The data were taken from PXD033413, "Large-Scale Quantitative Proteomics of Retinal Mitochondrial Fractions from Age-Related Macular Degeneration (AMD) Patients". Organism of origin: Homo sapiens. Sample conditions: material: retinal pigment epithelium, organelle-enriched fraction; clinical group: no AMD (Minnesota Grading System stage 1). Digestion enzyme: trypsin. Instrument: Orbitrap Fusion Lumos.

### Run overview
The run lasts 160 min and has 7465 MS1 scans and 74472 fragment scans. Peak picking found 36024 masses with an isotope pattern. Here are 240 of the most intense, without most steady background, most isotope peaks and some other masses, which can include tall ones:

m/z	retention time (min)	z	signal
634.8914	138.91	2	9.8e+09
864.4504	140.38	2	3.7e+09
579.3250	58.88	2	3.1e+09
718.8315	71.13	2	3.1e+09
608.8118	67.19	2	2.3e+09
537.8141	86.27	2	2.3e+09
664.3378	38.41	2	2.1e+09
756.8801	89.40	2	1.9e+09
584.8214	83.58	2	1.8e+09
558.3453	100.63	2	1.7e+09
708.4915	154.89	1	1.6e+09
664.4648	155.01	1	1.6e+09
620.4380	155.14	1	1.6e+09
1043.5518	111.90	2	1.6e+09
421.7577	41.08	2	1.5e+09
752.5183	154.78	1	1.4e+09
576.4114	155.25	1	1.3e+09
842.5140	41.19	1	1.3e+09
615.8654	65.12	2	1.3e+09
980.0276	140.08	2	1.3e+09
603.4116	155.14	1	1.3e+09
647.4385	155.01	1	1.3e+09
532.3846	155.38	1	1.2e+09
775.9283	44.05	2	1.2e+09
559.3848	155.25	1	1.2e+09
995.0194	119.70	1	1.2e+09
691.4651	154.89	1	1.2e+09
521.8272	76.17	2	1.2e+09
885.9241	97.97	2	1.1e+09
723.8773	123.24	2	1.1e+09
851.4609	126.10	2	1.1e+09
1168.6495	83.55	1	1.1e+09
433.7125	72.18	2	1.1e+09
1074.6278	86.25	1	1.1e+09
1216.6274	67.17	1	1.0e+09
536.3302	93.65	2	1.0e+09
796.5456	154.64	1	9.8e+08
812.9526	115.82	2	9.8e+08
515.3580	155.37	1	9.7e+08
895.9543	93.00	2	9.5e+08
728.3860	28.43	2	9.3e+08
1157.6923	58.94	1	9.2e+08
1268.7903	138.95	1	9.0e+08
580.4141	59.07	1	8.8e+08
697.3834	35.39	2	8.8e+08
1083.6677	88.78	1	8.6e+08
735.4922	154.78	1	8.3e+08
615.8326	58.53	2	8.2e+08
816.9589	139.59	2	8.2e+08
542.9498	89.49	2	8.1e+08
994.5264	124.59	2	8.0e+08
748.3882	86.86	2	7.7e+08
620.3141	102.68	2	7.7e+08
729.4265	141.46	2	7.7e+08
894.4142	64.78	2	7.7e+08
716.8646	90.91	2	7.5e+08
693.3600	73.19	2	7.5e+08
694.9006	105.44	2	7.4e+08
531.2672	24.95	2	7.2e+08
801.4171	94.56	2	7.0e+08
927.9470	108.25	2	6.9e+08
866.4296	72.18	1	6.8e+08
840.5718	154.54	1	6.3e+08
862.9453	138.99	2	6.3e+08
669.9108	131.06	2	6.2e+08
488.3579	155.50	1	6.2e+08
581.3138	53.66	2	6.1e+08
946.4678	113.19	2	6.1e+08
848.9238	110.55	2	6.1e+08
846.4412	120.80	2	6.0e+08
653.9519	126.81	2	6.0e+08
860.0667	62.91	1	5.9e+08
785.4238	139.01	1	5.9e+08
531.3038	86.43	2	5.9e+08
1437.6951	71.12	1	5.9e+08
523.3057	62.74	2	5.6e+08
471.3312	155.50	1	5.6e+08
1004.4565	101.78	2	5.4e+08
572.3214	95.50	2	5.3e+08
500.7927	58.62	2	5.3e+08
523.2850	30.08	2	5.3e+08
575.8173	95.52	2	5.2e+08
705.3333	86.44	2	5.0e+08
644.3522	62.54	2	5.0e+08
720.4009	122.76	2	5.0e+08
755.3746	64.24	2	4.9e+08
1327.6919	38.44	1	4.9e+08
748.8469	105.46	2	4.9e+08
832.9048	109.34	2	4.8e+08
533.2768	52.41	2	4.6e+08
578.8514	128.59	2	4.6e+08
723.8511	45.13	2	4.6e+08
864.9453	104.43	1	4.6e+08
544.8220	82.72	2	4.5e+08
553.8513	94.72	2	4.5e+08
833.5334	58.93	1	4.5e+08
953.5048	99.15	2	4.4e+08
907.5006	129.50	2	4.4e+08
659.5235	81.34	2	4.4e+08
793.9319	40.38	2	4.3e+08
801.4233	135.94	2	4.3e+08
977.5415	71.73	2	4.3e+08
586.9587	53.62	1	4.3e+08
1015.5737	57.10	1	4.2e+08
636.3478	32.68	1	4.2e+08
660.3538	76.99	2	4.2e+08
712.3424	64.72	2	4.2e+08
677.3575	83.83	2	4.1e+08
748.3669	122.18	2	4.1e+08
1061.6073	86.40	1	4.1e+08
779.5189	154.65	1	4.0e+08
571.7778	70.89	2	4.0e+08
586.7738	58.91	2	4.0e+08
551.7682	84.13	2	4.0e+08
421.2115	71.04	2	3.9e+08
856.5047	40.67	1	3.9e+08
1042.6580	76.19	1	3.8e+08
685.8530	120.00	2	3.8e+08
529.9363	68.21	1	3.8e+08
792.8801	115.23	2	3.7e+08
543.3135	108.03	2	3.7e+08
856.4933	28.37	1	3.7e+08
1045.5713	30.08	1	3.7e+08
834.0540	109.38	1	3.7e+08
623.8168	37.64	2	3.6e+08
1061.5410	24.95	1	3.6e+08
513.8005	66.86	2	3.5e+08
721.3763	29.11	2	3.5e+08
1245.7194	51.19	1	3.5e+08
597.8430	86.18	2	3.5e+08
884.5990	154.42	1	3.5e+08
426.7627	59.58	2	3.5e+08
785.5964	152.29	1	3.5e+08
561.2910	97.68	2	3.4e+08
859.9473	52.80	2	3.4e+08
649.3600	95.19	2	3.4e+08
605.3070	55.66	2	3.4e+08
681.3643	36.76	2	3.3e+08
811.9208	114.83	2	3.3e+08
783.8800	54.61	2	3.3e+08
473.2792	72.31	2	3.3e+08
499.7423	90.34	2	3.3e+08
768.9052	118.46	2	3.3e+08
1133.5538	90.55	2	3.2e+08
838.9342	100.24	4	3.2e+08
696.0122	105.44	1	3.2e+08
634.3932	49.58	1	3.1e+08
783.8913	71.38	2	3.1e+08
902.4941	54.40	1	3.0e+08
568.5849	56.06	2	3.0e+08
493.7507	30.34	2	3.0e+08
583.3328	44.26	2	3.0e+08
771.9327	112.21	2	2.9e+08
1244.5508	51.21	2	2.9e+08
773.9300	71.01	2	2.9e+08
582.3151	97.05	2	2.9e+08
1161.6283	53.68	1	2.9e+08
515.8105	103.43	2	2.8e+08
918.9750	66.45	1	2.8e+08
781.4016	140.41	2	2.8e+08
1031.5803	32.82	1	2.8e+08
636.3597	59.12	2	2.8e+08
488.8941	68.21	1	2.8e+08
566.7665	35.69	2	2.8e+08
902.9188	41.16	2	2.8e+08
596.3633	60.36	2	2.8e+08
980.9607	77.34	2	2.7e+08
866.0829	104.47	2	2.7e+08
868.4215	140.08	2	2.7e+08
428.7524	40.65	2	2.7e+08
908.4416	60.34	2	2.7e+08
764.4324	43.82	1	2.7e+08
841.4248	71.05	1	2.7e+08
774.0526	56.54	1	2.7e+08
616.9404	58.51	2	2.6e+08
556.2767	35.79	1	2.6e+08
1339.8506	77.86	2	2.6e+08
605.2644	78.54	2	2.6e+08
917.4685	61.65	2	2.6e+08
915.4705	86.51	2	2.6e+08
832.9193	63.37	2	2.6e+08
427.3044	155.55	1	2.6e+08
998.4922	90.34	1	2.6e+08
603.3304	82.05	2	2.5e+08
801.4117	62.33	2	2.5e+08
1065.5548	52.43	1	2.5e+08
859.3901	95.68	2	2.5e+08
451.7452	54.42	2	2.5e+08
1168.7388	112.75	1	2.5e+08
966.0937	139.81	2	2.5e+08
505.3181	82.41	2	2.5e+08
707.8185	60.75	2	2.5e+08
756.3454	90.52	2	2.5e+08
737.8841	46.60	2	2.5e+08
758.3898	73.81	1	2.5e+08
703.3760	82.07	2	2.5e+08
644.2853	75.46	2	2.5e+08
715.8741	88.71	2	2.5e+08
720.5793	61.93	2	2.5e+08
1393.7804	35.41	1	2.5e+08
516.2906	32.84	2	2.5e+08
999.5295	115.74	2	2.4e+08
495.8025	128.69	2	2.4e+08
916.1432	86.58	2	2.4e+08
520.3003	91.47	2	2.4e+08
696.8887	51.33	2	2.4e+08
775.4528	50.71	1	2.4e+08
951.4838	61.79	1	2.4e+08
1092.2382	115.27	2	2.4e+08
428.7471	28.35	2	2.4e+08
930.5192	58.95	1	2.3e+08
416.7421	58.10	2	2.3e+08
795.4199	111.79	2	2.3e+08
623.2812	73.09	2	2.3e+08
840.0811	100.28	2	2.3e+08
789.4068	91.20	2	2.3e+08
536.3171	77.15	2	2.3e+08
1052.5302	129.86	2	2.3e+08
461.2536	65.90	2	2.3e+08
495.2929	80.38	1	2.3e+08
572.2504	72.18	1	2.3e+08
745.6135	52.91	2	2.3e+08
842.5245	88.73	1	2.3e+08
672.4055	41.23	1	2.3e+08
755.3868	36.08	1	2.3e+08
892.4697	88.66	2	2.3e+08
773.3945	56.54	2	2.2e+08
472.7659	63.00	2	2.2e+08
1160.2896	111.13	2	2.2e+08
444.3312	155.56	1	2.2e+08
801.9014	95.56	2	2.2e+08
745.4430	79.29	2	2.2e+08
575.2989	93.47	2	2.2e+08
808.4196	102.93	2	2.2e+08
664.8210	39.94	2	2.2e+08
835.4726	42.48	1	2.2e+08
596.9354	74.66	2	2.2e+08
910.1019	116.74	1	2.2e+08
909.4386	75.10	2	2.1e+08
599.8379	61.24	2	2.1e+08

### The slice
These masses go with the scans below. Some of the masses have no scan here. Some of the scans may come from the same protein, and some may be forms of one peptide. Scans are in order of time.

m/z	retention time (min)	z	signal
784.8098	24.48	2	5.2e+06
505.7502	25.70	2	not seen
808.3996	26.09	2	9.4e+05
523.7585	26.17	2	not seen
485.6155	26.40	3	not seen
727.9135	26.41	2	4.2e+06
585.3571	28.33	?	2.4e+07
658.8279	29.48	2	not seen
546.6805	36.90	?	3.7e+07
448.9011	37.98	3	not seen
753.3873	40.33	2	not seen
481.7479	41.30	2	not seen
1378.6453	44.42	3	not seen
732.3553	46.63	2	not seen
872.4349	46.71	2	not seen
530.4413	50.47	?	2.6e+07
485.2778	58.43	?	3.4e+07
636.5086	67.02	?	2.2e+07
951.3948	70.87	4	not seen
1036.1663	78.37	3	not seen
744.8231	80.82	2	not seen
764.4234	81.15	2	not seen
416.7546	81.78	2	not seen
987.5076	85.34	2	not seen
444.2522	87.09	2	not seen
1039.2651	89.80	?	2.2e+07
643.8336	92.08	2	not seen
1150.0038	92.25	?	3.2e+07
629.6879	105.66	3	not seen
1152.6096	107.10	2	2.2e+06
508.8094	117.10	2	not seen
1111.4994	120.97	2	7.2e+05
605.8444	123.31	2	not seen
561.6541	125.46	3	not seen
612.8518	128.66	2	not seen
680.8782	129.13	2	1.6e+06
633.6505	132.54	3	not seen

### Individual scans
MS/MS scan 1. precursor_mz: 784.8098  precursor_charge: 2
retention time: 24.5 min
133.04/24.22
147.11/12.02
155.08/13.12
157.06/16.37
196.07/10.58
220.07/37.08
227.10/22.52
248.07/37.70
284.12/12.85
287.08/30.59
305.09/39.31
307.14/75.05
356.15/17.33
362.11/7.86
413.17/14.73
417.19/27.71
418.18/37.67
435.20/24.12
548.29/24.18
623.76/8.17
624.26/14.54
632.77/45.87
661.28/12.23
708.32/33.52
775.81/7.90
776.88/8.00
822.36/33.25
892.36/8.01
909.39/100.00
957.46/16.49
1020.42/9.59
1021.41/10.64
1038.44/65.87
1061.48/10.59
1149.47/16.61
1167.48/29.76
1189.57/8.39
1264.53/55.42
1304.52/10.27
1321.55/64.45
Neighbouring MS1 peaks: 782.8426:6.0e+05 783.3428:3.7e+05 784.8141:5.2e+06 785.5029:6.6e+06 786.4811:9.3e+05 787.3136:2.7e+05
Best match: C[+57.0215]SGPEESNC[+57.0215]LQC[+57.0215]K
Match probability: 99%
Protein: Protein disulfide isomerase CRELD1 (CRELD1, Q96HD1)
Fragment ions: 133.04 [a1], 147.11 [y1], 155.08 [internal GP], 220.07 [a2], 227.10 [internal PE], 248.07 [b2], 284.12 [internal GPE], 287.08 [b3-H2O], 305.09 [b3], 307.14 [y2], 356.15 [internal PEE], 362.11 [internal SNC[+57.0215]], 413.17 [internal GPEE], 417.19 [y3-H2O], 418.18 [y3-NH3], 435.20 [y3], 548.29 [y4], 623.76 [y10-H2O++], 624.26 [y10-NH3++], 632.77 [y10++], 661.28 [y11++], 708.32 [y5], 775.81 [p-H2O++], 822.36 [y6], 892.36 [y7-NH3], 909.39 [y7], 1020.42 [y8-H2O], 1021.41 [y8-NH3], 1038.44 [y8], 1149.47 [y9-H2O], 1167.48 [y9], 1264.53 [y10], 1304.52 [y11-NH3], 1321.55 [y11]

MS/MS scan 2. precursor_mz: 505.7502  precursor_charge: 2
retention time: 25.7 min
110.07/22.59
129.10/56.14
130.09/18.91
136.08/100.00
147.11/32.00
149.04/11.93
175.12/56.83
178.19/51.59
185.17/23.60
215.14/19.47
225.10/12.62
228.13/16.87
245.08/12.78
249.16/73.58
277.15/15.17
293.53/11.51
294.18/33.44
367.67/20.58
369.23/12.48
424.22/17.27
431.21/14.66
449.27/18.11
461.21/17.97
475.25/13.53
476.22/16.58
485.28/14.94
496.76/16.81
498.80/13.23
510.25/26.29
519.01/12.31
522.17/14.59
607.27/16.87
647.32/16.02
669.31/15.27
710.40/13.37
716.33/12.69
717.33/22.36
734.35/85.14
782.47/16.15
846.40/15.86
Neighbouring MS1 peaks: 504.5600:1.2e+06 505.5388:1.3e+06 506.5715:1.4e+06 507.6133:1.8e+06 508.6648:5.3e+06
Best match: YLSHSEFK
Match probability: 99%
Protein: Stalled ribosome sensor GCN1 (GCN1, Q92616)
Fragment ions: 110.07 [imm(H)], 129.10 [y1-H2O], 130.09 [y1-NH3], 136.08 [imm(Y)], 147.11 [y1], 225.10 [internal SH], 249.16 [a2], 277.15 [b2], 294.18 [y2], 367.67 [y6++], 424.22 [y7++], 496.76 [p-H2O++], 510.25 [y4], 647.32 [y5], 716.33 [y6-H2O], 717.33 [b6], 734.35 [y6]

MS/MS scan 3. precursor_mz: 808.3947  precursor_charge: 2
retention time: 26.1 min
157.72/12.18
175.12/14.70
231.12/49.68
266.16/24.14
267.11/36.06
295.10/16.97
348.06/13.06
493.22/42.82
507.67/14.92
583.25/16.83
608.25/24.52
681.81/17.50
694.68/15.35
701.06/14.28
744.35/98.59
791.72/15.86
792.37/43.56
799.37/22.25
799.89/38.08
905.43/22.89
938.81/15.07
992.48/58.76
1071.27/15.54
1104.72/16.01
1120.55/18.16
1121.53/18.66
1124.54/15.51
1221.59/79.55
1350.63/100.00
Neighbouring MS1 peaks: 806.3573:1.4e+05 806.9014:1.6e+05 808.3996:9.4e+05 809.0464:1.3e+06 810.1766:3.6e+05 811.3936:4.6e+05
Best match: KHETQSLALDAC[+57.0215]SR
Match probability: 99%
Protein: Transforming acidic coiled-coil-containing protein 1 (TACC1, O75410)
Fragment ions: 175.12 [y1], 266.16 [b2], 267.11 [internal HE], 493.22 [y4], 608.25 [y5], 744.35 [y13++], 792.37 [y7], 799.89 [p-NH3++], 992.48 [y9], 1120.55 [y10], 1221.59 [y11], 1350.63 [y12]

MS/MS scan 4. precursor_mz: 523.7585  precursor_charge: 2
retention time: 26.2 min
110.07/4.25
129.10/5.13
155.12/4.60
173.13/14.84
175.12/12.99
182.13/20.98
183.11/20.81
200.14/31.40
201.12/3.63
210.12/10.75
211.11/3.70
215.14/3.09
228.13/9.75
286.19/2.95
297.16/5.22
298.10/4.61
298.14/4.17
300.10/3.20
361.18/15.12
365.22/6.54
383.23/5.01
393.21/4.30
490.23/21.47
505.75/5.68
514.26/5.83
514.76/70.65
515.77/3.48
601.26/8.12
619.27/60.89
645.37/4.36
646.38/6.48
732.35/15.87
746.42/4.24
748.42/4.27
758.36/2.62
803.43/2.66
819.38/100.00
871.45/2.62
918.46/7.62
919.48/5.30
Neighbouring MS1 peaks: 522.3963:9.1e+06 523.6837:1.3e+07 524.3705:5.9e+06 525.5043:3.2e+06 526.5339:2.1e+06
Best match: QVSIEEGER
Match probability: 99%
Protein: Ras-related protein Rab-6A (RAB6A, P20340) (or a close relative)
Fragment ions: 173.13 [internal SI-CO], 175.12 [y1], 183.11 [internal SI-H2O], 200.14 [a2], 201.12 [internal SI], 210.12 [b2-H2O], 211.11 [b2-NH3], 228.13 [b2], 297.16 [b3-H2O], 298.14 [b3-NH3], 361.18 [y3], 490.23 [y4], 514.76 [p-H2O++], 601.26 [y5-H2O], 619.27 [y5], 732.35 [y6], 819.38 [y7], 918.46 [y8]

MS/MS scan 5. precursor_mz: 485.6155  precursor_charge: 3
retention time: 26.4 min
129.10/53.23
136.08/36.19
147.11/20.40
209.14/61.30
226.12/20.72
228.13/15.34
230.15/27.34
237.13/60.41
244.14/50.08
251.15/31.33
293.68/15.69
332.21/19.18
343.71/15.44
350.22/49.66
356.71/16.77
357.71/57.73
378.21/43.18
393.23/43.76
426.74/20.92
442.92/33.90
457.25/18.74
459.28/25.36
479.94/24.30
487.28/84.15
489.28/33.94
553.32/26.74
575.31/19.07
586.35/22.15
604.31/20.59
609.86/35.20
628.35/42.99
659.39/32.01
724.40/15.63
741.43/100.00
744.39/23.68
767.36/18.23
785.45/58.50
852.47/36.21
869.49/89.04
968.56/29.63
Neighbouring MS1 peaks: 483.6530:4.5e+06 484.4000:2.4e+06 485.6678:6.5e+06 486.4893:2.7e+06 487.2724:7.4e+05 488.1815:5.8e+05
Best match: HVLHVQLNRPNK
Match probability: 99%
Protein: Delta(3,5)-Delta(2,4)-dienoyl-CoA isomerase, mitochondrial (ECH1, Q13011)
Fragment ions: 129.10 [y1-H2O], 147.11 [y1], 209.14 [a2], 228.13 [internal VQ], 237.13 [b2], 244.14 [b4++], 251.15 [internal LH], 293.68 [b5++], 332.21 [b3-H2O], 350.22 [b3], 357.71 [b6++], 426.74 [y7-NH3++], 459.28 [a4], 479.94 [p-NH3+++], 487.28 [b4], 553.32 [y9++], 586.35 [b5], 609.86 [y10++], 628.35 [y5], 659.39 [y11++], 724.40 [y6-NH3], 741.43 [y6], 852.47 [y7-NH3], 869.49 [y7], 968.56 [y8]

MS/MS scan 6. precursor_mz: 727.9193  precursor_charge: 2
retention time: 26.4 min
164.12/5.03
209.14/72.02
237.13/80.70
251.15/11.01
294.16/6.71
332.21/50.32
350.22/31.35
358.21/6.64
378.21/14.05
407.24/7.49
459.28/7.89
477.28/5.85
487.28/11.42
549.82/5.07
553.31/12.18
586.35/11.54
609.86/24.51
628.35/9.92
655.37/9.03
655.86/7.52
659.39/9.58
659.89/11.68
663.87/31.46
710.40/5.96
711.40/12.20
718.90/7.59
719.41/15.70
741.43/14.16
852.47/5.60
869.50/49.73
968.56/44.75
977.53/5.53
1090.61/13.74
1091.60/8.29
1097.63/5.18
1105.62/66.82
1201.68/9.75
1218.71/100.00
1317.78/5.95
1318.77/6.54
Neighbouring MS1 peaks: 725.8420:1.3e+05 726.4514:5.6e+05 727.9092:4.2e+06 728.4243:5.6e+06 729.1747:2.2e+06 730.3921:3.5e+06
The same neutral mass as scan 5, at another charge and at about the same time. Recurring here: that scan's b5, y5, y6, y7, y8, y9++, y10++ and y11++.
Best match: HVLHVQLNRPNK
Match probability: 99%
Protein: Delta(3,5)-Delta(2,4)-dienoyl-CoA isomerase, mitochondrial (ECH1, Q13011)
Fragment ions: 209.14 [a2], 237.13 [b2], 251.15 [internal LH], 332.21 [b3-H2O], 350.22 [b3], 358.21 [y3], 459.28 [a4], 487.28 [b4], 553.31 [y9++], 586.35 [b5], 609.86 [y10++], 628.35 [y5], 659.39 [y11++], 659.89 [y11++ isotope], 719.41 [p-NH3++], 741.43 [y6], 852.47 [y7-NH3], 869.50 [y7], 968.56 [y8], 1097.63 [b9], 1105.62 [y9], 1201.68 [y10-NH3], 1218.71 [y10], 1317.78 [y11]

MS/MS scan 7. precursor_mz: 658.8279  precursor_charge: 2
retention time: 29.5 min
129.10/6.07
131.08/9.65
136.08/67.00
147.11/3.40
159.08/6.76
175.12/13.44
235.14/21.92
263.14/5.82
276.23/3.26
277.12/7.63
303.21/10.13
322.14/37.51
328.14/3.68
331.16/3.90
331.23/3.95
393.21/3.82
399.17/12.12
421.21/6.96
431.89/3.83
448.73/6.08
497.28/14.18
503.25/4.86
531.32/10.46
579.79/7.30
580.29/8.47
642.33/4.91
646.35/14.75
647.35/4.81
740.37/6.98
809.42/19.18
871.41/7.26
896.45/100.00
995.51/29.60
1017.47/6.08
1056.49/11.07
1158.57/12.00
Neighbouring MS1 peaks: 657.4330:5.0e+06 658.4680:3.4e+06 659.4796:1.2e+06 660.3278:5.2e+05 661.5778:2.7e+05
Best match: SAYVSYDVQ[+0.9840]KR
Match probability: 98%
Protein: Transmembrane protein 106B (TMEM106B, Q9NUM4)
Fragment ions: 131.08 [a2], 136.08 [imm(Y)], 159.08 [b2], 175.12 [y1], 235.14 [internal YV-CO], 263.14 [internal YV], 303.21 [y2], 322.14 [b3], 393.21 [a4], 421.21 [b4], 448.73 [y7++], 531.32 [y4], 579.79 [y9++], 580.29 [y9++ isotope], 646.35 [y5], 809.42 [y6], 896.45 [y7], 995.51 [y8], 1158.57 [y9]

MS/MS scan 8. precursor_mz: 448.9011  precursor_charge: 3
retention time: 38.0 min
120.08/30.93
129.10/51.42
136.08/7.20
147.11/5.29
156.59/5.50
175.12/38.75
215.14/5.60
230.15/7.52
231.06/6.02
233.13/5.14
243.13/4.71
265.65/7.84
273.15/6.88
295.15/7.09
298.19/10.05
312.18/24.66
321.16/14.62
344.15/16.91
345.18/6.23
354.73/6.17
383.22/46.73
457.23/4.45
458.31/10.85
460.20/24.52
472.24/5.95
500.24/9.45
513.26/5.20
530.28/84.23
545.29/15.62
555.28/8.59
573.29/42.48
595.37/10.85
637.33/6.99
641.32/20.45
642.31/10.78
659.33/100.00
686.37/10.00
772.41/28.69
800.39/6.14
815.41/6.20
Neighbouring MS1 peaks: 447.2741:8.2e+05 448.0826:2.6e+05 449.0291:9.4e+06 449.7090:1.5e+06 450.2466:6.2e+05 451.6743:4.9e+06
Best match: TKDDIIEFAHR
Match probability: 98%
Protein: Protein disulfide-isomerase TMX3 (TMX3, Q96JJ7)
Fragment ions: 120.08 [imm(F)], 156.59 [y2++], 175.12 [y1], 215.14 [internal IE-CO], 230.15 [b2], 231.06 [internal DD], 243.13 [internal IE], 265.65 [y4++], 295.15 [y2-NH3], 312.18 [y2], 321.16 [y5-H2O++], 344.15 [internal DDI], 345.18 [b3], 383.22 [y3], 457.23 [internal DDII], 460.20 [b4], 472.24 [internal KDDI], 513.26 [y4-NH3], 530.28 [y4], 545.29 [a5], 555.28 [b5-H2O], 573.29 [b5], 641.32 [y5-H2O], 659.33 [y5], 686.37 [b6], 772.41 [y6], 815.41 [b7]

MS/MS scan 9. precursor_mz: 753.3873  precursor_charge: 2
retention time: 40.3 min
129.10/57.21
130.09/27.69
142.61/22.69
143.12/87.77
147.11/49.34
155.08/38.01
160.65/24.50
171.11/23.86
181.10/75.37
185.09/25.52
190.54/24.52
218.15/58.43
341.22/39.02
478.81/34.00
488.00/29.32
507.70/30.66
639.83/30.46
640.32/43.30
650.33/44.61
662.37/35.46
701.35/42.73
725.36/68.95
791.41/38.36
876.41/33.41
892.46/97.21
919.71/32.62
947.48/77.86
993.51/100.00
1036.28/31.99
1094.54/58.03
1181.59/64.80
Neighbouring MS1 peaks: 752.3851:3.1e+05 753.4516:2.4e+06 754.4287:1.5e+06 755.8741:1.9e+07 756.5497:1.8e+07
Best match: GIGPSTTTETETIAK
Match probability: 99%
Protein: Vacuolar protein sorting-associated protein 26A (VPS26A, O75436)
Fragment ions: 129.10 [y1-H2O], 130.09 [y1-NH3], 143.12 [a2], 147.11 [y1], 155.08 [internal GP], 171.11 [b2], 185.09 [internal PS], 218.15 [y2], 639.83 [y12++], 640.32 [y12++ isotope], 662.37 [y6], 791.41 [y7], 892.46 [y8], 993.51 [y9], 1094.54 [y10], 1181.59 [y11]

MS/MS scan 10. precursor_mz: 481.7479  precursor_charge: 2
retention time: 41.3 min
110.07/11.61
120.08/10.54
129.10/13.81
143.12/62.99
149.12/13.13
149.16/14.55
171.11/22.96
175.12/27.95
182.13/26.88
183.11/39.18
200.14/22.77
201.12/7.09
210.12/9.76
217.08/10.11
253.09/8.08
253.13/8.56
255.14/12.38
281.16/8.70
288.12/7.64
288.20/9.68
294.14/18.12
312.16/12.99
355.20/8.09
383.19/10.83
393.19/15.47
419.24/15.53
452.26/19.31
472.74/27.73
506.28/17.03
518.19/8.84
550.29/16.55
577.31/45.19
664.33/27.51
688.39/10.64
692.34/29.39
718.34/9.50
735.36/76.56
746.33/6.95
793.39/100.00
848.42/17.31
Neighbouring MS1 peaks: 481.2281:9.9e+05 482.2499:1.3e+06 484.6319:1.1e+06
Best match: QVANMMIR
Match probability: 99%
Protein: Vacuolar protein sorting-associated protein 33A (VPS33A, Q96AX1)
Fragment ions: 175.12 [y1], 200.14 [a2], 210.12 [b2-H2O], 281.16 [b3-H2O], 288.20 [y2], 419.24 [y3], 472.74 [p-H2O++], 550.29 [y4], 664.33 [y5], 718.34 [y6-NH3], 735.36 [y6]
Likely co-fragmented peptide: AVTDAIMSR [z=2] - 171.11 [b2], 393.19 [y3], 506.28 [y4], 577.31 [y5], 692.34 [y6], 793.39 [y7]

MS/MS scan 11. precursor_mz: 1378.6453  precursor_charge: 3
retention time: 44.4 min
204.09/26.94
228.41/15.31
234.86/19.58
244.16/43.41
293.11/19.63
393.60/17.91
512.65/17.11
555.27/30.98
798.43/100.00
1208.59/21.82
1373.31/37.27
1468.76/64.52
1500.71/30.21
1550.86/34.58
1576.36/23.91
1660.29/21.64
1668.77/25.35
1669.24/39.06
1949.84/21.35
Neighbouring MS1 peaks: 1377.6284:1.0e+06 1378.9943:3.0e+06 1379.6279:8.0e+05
Best match: YEVSKSENENQEQIEESKEQQEPSSGGSVVPTVQEPK
Match probability: 60%
Other contenders: none of these (40%)
Protein: Protein disulfide-isomerase TMX3 (TMX3, Q96JJ7), if the peptide is right
Fragment ions: 244.16 [y2], 293.11 [b2], 798.43 [y7], 1468.76 [y15], 1668.77 [b30++]

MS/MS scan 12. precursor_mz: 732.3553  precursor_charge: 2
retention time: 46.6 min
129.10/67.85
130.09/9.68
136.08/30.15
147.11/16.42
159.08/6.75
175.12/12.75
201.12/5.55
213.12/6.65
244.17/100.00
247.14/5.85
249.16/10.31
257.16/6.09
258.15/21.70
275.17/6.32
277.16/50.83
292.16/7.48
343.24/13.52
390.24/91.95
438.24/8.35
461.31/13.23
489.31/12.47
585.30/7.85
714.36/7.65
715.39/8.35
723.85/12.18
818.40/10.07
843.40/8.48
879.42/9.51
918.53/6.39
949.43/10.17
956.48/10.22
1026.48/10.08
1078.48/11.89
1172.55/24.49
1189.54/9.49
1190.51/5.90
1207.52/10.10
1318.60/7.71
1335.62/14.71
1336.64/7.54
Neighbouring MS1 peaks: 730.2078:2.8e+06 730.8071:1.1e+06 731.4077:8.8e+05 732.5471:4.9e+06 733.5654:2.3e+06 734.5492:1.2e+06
Best match: KYSEIEEFYQK
Match probability: 99%
Protein: HCLS1-binding protein 3 (HS1BP3, Q53T59)
Fragment ions: 129.10 [y1-H2O], 130.09 [y1-NH3], 136.08 [imm(Y)], 147.11 [y1], 257.16 [y2-H2O], 258.15 [y2-NH3], 275.17 [y2], 292.16 [b2], 438.24 [y3], 585.30 [y4], 723.85 [p-NH3++], 843.40 [y6], 879.42 [b7], 956.48 [y7], 1026.48 [b8], 1172.55 [y9], 1189.54 [b9], 1318.60 [y10-NH3], 1335.62 [y10]

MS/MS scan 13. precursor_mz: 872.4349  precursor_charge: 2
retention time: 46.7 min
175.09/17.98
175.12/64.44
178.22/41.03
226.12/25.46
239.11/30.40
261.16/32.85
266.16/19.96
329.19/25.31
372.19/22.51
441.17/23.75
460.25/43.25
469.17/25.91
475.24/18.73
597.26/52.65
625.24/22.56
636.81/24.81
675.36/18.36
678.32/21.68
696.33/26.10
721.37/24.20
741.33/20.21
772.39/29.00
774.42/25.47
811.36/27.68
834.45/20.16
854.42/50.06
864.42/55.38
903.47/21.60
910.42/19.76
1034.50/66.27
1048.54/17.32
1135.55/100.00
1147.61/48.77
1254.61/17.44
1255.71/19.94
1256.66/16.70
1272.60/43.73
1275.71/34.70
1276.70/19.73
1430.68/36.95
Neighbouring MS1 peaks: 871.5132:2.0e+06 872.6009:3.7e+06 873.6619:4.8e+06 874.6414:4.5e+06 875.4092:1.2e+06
Best match: DDTHKVDVINFAQNK
Match probability: 99%
Protein: Protein transport protein Sec16A (SEC16A, O15027)
Fragment ions: 261.16 [y2], 372.19 [y3-NH3], 441.17 [a4], 460.25 [y4], 469.17 [b4], 597.26 [b5], 678.32 [b12++], 696.33 [b6], 721.37 [y6], 811.36 [b7], 834.45 [y7], 910.42 [b8], 1048.54 [y9], 1147.61 [y10], 1275.71 [y11]
Likely co-fragmented peptide: AMLGTHTMEVTVYHR [z=2] - 175.12 [y1], 675.36 [y5], 903.47 [y7], 1034.50 [y8], 1135.55 [y9], 1430.68 [y12]

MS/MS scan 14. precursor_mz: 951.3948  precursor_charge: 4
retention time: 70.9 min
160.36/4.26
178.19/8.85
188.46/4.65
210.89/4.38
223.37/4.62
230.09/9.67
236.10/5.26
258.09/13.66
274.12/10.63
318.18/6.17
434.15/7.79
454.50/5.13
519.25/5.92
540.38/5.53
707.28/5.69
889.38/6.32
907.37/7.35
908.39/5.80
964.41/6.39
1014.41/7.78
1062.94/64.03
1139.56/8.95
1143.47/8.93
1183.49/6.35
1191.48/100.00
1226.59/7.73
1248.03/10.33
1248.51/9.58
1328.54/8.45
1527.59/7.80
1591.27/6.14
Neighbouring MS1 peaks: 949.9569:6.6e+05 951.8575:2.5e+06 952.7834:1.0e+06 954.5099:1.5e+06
Best match: LC[+57.0215]C[+57.0215]PAGTFGPSC[+57.0215]LPC[+57.0215]PGGTERPC[+57.0215]GGYGQC[+57.0215]EGEGTR
Match probability: 90%
Protein: Protein disulfide isomerase CRELD1 (CRELD1, Q96HD1)
Fragment ions: 230.09 [internal C[+57.0215]P-CO], 258.09 [internal C[+57.0215]P], 274.12 [b2], 434.15 [b3], 519.25 [y5], 889.38 [b8-H2O], 907.37 [b8], 964.41 [b9], 1014.41 [y19++], 1062.94 [y20++], 1191.48 [y22++], 1248.03 [y23++], 1527.59 [y14]

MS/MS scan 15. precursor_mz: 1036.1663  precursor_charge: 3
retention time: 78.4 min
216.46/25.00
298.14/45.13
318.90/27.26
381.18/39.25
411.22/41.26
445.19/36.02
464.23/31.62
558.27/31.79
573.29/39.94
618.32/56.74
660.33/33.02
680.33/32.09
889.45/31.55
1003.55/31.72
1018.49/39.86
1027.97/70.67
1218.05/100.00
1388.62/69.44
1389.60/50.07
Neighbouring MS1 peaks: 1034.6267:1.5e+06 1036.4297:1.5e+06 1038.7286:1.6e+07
Best match: none found

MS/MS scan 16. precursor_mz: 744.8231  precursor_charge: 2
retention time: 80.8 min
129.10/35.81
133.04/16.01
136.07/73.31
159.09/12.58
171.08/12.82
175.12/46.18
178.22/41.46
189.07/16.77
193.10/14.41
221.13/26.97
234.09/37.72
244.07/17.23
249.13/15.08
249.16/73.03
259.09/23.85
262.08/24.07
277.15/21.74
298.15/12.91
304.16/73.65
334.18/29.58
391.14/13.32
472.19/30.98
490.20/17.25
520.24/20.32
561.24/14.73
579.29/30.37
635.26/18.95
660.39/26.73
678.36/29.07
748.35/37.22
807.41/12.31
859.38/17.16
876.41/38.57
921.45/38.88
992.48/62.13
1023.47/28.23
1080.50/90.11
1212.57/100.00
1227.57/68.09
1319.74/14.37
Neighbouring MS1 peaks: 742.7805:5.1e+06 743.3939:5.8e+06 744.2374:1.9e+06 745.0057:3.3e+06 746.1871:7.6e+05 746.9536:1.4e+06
Best match: C[+57.0215]TFGFQLDTDER
Match probability: 99%
Protein: Low-density lipoprotein receptor-related protein 2 (LRP2, P98164)
Fragment ions: 133.04 [a1], 175.12 [y1], 234.09 [a2], 244.07 [b2-H2O], 262.08 [b2], 304.16 [y2], 391.14 [b3-H2O], 520.24 [y4], 635.26 [y5], 748.35 [y6], 859.38 [y7-NH3], 876.41 [y7], 1023.47 [y8], 1080.50 [y9], 1227.57 [y10]

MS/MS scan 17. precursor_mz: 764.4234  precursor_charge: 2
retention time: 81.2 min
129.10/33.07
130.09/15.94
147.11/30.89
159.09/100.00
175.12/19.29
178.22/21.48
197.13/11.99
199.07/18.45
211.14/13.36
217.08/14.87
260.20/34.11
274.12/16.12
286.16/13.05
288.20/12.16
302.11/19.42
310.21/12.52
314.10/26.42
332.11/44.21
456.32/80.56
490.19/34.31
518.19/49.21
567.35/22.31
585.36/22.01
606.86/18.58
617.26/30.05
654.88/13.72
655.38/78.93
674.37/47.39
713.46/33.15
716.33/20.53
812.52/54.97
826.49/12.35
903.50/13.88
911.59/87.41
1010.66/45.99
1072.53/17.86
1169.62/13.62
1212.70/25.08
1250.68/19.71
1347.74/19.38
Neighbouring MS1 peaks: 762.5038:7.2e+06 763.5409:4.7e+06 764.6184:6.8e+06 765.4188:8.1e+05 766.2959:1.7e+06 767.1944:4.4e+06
Best match: DTDWVVVKEPVIK
Match probability: 99%
Protein: Phosphatidylinositol 4-kinase type 2-alpha (PI4K2A, Q9BTU6)
Fragment ions: 129.10 [y1-H2O], 130.09 [y1-NH3], 147.11 [y1], 159.09 [imm(W)], 197.13 [internal PV], 199.07 [b2-H2O], 217.08 [b2], 260.20 [y2], 274.12 [internal DW-CO], 286.16 [internal WV], 302.11 [internal DW], 310.21 [internal PVI], 314.10 [b3-H2O], 332.11 [b3], 456.32 [y4], 490.19 [a4], 518.19 [b4], 567.35 [y5-H2O], 585.36 [y5], 617.26 [b5], 713.46 [y6], 716.33 [b6], 812.52 [y7], 911.59 [y8], 1010.66 [y9], 1072.53 [b9]

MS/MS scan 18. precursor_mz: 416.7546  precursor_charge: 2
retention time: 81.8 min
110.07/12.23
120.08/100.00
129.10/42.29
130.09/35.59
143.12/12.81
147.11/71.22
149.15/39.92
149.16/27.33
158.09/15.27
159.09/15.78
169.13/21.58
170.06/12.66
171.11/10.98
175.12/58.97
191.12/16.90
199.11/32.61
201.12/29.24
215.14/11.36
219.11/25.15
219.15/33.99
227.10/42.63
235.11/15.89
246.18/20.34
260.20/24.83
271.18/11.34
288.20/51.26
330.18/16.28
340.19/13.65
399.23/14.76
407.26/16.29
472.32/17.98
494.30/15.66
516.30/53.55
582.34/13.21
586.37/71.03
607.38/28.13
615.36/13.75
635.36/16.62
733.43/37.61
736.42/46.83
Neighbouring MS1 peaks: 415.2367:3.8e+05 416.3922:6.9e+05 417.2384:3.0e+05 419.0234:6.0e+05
Best match: VFNALIR
Match probability: 99%
Protein: Mitochondrial 2-oxoglutarate/malate carrier protein (SLC25A11, Q02978)
Fragment ions: 120.08 [imm(F)], 158.09 [y1-NH3], 175.12 [y1], 219.15 [a2], 271.18 [y2-NH3], 288.20 [y2], 472.32 [y4], 586.37 [y5], 733.43 [y6]

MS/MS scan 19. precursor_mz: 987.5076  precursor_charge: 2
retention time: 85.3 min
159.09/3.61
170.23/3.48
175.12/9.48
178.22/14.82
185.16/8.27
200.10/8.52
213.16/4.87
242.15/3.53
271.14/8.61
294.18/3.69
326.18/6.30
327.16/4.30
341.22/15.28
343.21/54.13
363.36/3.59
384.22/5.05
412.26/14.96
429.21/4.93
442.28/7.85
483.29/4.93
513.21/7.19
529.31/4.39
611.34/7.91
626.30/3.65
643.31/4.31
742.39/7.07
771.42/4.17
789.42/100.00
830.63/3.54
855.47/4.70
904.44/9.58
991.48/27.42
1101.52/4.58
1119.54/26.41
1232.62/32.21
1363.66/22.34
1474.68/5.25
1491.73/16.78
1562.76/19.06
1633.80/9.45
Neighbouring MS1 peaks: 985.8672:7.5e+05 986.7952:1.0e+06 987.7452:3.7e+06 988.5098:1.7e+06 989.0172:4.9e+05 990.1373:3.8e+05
Best match: LVQAAQMLQSDPYSVPAR
Match probability: 99%
Protein: Vinculin (VCL, P18206)
Fragment ions: 175.12 [y1], 185.16 [a2], 200.10 [internal QA], 213.16 [b2], 242.15 [internal LQ], 271.14 [internal QAA], 326.18 [y3-NH3], 341.22 [b3], 343.21 [y3], 412.26 [b4], 442.28 [y4], 483.29 [b5], 529.31 [y5], 611.34 [b6], 742.39 [b7], 771.42 [y7-H2O], 789.42 [y7], 855.47 [b8], 904.44 [y8], 991.48 [y9], 1101.52 [y10-H2O], 1119.54 [y10], 1232.62 [y11], 1363.66 [y12], 1474.68 [y13-NH3], 1491.73 [y13], 1562.76 [y14], 1633.80 [y15]

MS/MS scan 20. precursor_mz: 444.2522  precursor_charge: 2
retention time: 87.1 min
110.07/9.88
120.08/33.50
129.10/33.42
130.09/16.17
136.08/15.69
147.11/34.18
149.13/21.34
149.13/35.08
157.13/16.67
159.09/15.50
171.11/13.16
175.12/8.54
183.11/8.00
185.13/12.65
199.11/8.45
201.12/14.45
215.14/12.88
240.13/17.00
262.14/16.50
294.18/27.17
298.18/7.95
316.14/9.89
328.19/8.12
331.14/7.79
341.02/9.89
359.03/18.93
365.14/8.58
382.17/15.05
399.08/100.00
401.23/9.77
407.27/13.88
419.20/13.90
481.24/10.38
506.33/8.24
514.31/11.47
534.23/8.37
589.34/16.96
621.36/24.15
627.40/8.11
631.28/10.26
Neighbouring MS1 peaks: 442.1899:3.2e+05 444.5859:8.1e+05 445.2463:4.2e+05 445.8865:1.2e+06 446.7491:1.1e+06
Best match: NGLD[-18.0106]VLFK
Match probability: 40%
Other contenders: none of these (60%)
Protein: Mitochondrial 2-oxoglutarate/malate carrier protein (SLC25A11, Q02978), if the peptide is right
Fragment ions: 120.08 [imm(F)], 129.10 [y1-H2O], 130.09 [y1-NH3], 147.11 [y1], 294.18 [y2], 365.14 [b4-NH3], 382.17 [b4], 407.27 [y3], 481.24 [b5], 506.33 [y4]

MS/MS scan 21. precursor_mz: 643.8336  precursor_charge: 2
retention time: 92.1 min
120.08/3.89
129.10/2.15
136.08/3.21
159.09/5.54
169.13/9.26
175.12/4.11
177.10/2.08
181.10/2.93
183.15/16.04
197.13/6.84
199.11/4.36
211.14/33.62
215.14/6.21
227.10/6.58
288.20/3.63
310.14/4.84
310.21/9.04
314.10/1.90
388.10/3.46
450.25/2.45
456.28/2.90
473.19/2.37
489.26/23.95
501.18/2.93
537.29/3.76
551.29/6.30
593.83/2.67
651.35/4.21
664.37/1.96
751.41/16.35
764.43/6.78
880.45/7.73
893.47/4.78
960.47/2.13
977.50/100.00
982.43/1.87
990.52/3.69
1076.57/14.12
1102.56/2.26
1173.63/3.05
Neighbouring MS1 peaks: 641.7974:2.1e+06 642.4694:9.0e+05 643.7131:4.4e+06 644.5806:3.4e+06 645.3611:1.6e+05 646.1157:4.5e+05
Best match: DTDWVVVKEPV
Match probability: 55%
Other contenders: none of these (45%)
Protein: Phosphatidylinositol 4-kinase type 2-alpha (PI4K2A, Q9BTU6), if the peptide is right
Fragment ions: 159.09 [imm(W)], 197.13 [y2-H2O], 215.14 [y2], 314.10 [b3-H2O]

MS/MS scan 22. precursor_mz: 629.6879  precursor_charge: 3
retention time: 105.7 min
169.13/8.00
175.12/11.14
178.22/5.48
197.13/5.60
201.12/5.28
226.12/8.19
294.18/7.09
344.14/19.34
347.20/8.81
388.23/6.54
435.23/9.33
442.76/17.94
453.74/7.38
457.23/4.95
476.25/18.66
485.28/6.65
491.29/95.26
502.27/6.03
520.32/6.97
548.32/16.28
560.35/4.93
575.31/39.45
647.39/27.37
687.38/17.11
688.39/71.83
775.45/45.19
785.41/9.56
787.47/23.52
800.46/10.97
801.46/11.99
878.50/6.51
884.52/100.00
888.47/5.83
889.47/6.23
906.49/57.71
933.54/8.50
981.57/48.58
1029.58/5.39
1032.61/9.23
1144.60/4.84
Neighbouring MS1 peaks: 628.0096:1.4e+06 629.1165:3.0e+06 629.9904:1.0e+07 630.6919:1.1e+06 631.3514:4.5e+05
Best match: SPLHLVQMPPVIVETAR
Match probability: 99%
Protein: Phosphatidylinositol 4-kinase type 2-alpha (PI4K2A, Q9BTU6)
Fragment ions: 169.13 [internal PV-CO], 175.12 [y1], 197.13 [internal PV], 294.18 [internal PPV], 347.20 [y3], 388.23 [b7++], 435.23 [b4], 442.76 [y8++], 453.74 [b8++], 476.25 [y4], 491.29 [y9++], 502.27 [b9++], 520.32 [a5], 548.32 [b5], 575.31 [y5], 647.39 [b6], 688.39 [y6], 775.45 [b7], 787.47 [y7], 884.52 [y8], 888.47 [b8-H2O], 889.47 [b8-H2O isotope], 906.49 [b8], 981.57 [y9]

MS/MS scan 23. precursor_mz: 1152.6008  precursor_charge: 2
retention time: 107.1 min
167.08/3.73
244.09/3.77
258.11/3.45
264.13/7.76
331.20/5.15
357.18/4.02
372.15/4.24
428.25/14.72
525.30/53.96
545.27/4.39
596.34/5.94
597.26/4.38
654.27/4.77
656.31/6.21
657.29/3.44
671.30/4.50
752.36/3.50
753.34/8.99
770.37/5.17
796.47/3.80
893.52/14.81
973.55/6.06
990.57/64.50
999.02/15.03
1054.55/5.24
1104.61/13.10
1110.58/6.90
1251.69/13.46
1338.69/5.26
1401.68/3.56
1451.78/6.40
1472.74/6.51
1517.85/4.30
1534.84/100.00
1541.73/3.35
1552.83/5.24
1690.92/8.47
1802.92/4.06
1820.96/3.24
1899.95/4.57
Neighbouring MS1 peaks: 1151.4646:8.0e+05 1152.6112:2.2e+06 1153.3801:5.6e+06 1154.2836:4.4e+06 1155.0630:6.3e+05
Best match: LNEQEGVPSVFNPPPSRPLQV
Match probability: 90%
Protein: FAS-associated factor 2 (FAF2, Q96CS3)
Fragment ions: 244.09 [internal NE], 258.11 [internal EQ], 357.18 [b3], 372.15 [internal NEQ], 545.27 [internal PSVFN], 654.27 [b6-NH3], 671.30 [b6], 752.36 [b7-H2O], 753.34 [b7-NH3], 770.37 [b7], 796.47 [y7], 893.52 [y8], 973.55 [y9-NH3], 990.57 [y9], 1104.61 [y10], 1251.69 [y11], 1534.84 [y14], 1690.92 [y16]

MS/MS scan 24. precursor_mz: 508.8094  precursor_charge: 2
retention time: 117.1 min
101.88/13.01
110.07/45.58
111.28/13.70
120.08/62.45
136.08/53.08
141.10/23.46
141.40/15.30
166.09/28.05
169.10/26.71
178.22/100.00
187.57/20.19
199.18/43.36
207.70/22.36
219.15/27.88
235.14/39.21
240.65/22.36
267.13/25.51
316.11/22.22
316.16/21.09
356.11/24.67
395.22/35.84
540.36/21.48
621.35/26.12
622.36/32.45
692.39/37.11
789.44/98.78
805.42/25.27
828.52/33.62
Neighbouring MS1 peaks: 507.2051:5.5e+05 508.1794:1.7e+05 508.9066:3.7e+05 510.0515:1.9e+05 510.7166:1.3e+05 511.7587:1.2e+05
Best match: unidentified

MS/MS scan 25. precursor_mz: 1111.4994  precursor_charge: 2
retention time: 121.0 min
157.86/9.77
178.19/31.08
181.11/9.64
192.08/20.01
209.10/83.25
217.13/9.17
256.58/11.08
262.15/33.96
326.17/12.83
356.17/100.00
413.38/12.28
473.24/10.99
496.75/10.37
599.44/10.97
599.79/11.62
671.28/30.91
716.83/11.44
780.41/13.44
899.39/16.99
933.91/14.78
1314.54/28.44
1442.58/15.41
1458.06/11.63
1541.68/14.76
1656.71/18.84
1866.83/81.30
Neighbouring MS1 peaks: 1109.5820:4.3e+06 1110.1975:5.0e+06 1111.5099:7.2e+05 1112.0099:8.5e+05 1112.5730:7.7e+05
Best match: AHFPLDVQWNDLDYMDSR
Match probability: 99%
Protein: Lysosomal alpha-glucosidase (GAA, P10253)
Fragment ions: 181.11 [a2], 209.10 [b2], 262.15 [y2], 326.17 [internal PLD], 356.17 [b3], 473.24 [internal FPLD], 671.28 [y5], 780.41 [b7], 899.39 [y7], 933.91 [y15++], 1314.54 [y10], 1442.58 [y11], 1541.68 [y12], 1656.71 [y13], 1866.83 [y15]

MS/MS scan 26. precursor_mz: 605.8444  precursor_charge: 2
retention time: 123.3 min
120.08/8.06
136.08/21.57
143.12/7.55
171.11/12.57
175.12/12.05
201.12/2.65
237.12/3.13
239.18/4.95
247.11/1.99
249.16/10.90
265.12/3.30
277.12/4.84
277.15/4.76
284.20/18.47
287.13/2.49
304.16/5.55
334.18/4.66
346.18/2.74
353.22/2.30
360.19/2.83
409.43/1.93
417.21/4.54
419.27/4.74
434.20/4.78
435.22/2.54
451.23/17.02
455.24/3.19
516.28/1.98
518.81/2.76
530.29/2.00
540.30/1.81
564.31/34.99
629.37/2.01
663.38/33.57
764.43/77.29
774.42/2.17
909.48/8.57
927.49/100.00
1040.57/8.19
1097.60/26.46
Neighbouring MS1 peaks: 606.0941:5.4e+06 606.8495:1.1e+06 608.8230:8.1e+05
Best match: LGIYTVLFER
Match probability: 99%
Protein: Mitochondrial 2-oxoglutarate/malate carrier protein (SLC25A11, Q02978)
Fragment ions: 120.08 [imm(F)], 136.08 [imm(Y)], 143.12 [a2], 171.11 [b2], 175.12 [y1], 201.12 [internal TV], 237.12 [internal YT-CO], 247.11 [internal YT-H2O], 249.16 [internal IY-CO], 265.12 [internal YT], 277.12 [internal FE], 277.15 [internal IY], 284.20 [b3], 287.13 [y2-NH3], 304.16 [y2], 334.18 [internal GIY], 434.20 [y3-NH3], 435.22 [internal GIYT], 451.23 [y3], 455.24 [y7-H2O++], 564.31 [y4], 629.37 [b6-H2O], 663.38 [y5], 764.43 [y6], 909.48 [y7-H2O], 927.49 [y7], 1040.57 [y8], 1097.60 [y9]

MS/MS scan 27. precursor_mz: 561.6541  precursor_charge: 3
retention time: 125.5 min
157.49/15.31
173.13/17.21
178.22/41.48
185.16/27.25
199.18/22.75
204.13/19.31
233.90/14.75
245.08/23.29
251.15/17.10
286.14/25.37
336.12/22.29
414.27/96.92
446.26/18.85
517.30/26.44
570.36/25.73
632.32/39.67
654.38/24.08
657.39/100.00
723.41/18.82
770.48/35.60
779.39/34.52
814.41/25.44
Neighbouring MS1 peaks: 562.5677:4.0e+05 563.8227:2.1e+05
Best match: VLQEALC[+57.0215]VISGVPGLK
Match probability: 90%
Protein: Stalled ribosome sensor GCN1 (GCN1, Q92616)
Fragment ions: 185.16 [a2], 414.27 [y4], 570.36 [y6], 654.38 [b6], 657.39 [y7], 770.48 [y8], 814.41 [b7]

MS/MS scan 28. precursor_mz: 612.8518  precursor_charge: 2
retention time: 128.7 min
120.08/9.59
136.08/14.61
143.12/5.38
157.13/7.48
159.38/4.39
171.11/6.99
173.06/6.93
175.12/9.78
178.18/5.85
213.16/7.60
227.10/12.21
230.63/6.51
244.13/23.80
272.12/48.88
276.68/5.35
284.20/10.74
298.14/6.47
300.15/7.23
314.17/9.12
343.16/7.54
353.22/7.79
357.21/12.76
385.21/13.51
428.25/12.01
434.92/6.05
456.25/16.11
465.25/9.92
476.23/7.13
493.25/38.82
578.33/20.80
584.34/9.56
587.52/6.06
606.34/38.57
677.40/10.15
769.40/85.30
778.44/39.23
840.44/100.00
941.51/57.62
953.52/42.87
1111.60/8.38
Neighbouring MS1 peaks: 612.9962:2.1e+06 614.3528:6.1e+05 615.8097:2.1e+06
Compared with scan 26, the neutral mass is about 14.01 Da heavier. Recurring here: scan 26's b2, b3 and y1. Moved by the same mass: scan 26's y3 to 465.25, y4 to 578.33, y5 to 677.40, y6 to 778.44, y7 to 941.51.
Best match: LGIYTVLFE[+14.0157]R
Match probability: 85%
Other contenders: none of these (15%)
Protein: Mitochondrial 2-oxoglutarate/malate carrier protein (SLC25A11, Q02978)
Fragment ions: 120.08 [imm(F)], 136.08 [imm(Y)], 143.12 [a2], 171.11 [b2], 175.12 [y1], 284.20 [b3], 465.25 [y3], 578.33 [y4], 677.40 [y5], 778.44 [y6], 941.51 [y7]

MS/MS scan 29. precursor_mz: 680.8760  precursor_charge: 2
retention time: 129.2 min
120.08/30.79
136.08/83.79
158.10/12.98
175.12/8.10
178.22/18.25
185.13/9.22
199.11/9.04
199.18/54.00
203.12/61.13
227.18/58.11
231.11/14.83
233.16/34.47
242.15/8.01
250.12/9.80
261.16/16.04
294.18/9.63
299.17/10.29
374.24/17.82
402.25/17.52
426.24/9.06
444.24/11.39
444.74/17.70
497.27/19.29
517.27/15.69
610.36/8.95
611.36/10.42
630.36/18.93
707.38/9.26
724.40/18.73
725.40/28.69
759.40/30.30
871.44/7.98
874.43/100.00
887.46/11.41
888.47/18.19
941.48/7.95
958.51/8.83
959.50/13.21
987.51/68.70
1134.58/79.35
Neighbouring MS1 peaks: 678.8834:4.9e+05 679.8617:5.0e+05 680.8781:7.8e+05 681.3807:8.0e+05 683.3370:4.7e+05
Best match: ILFIDEIDAVGR
Match probability: 99%
Protein: Mitochondrial inner membrane m-AAA protease component AFG3L2 (AFG3L2, Q9Y4W6)
Fragment ions: 120.08 [imm(F)], 175.12 [y1], 199.18 [a2], 227.18 [b2], 233.16 [internal LF-CO], 261.16 [internal LF], 374.24 [b3], 402.25 [y4], 517.27 [y5], 630.36 [y6], 759.40 [y7], 874.43 [y8], 959.50 [b8], 987.51 [y9], 1134.58 [y10]

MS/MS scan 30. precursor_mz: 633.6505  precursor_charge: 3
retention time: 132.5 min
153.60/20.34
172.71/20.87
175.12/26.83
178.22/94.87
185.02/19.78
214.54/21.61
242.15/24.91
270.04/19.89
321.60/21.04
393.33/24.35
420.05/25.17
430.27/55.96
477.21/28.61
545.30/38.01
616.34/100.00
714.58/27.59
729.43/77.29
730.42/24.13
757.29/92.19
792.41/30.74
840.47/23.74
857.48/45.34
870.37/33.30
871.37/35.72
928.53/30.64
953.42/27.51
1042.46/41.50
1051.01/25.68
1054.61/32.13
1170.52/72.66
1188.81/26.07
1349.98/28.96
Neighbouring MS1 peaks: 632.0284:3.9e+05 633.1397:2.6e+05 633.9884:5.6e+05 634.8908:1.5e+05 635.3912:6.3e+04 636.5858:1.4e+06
Best match: C[+57.0215]DRVDQ[-17.0265]LTAQLADLAAR
Match probability: 70%
Other contenders: none of these (30%)
Protein: Vinculin (VCL, P18206), if the peptide is right
Fragment ions: 175.12 [y1], 242.15 [internal QL], 430.27 [y4], 477.21 [b8-H2O++], 545.30 [y5], 616.34 [y6], 729.43 [y7], 757.29 [b6], 840.47 [y8-NH3], 857.48 [y8], 870.37 [b7], 871.37 [b7 isotope], 928.53 [y9], 953.42 [b8-H2O], 1042.46 [b9], 1170.52 [b10]

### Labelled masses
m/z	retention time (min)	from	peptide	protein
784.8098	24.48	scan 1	C[+57.0215]SGPEESNC[+57.0215]LQC[+57.0215]K	CRELD1
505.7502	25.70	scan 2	YLSHSEFK	GCN1
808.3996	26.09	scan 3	KHETQSLALDAC[+57.0215]SR	TACC1
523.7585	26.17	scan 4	QVSIEEGER	RAB6A (or a close relative)
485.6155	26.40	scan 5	HVLHVQLNRPNK	ECH1
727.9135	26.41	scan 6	HVLHVQLNRPNK	ECH1
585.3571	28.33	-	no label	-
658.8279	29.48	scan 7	SAYVSYDVQ[+0.9840]KR	TMEM106B
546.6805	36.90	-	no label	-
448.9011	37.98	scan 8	TKDDIIEFAHR	TMX3
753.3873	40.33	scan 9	GIGPSTTTETETIAK	VPS26A
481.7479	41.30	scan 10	QVANMMIR	VPS33A
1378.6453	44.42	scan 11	YEVSKSENENQEQIEESKEQQEPSSGGSVVPTVQEPK (uncertain)	TMX3, if the peptide is right
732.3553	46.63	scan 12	KYSEIEEFYQK	HS1BP3
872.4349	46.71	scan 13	DDTHKVDVINFAQNK	SEC16A
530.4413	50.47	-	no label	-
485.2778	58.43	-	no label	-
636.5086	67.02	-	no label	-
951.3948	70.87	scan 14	LC[+57.0215]C[+57.0215]PAGTFGPSC[+57.0215]LPC[+57.0215]PGGTERPC[+57.0215]GGYGQC[+57.0215]EGEGTR	CRELD1
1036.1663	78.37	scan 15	no label	-
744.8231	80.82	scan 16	C[+57.0215]TFGFQLDTDER	LRP2
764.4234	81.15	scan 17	DTDWVVVKEPVIK	PI4K2A
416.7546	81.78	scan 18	VFNALIR	SLC25A11
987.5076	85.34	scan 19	LVQAAQMLQSDPYSVPAR	VCL
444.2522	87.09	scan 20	NGLD[-18.0106]VLFK (only a guess)	SLC25A11, if the peptide is right
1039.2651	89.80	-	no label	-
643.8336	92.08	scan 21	DTDWVVVKEPV (uncertain)	PI4K2A, if the peptide is right
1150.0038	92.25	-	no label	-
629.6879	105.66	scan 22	SPLHLVQMPPVIVETAR	PI4K2A
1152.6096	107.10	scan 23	LNEQEGVPSVFNPPPSRPLQV	FAF2
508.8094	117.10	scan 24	no label	-
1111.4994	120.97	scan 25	AHFPLDVQWNDLDYMDSR	GAA
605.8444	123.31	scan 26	LGIYTVLFER	SLC25A11
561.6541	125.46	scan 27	VLQEALC[+57.0215]VISGVPGLK	GCN1
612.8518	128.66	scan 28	LGIYTVLFE[+14.0157]R	SLC25A11
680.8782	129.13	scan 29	ILFIDEIDAVGR	AFG3L2
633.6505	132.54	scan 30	C[+57.0215]DRVDQ[-17.0265]LTAQLADLAAR (uncertain)	VCL, if the peptide is right

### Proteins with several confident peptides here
- Scans 1 and 14: 2 peptides of Protein disulfide isomerase CRELD1 (CRELD1, Q96HD1). These scans cover residues 141-175 and 221-233 of its 420 residues.
- Scans 2 and 27: 2 peptides of Stalled ribosome sensor GCN1 (GCN1, Q92616). These scans cover residues 252-259 and 642-657 of its 2671 residues.
- Scans 17 and 22: 2 peptides of Phosphatidylinositol 4-kinase type 2-alpha (PI4K2A, Q9BTU6). These scans cover residues 329-341 and 439-455 of its 479 residues. Scan 21 may belong here too.
- Scans 18, 26 and 28: 2 peptides of Mitochondrial 2-oxoglutarate/malate carrier protein (SLC25A11, Q02978). These scans cover residues 99-108 and 164-170 of its 314 residues. Scan 20 may belong here too.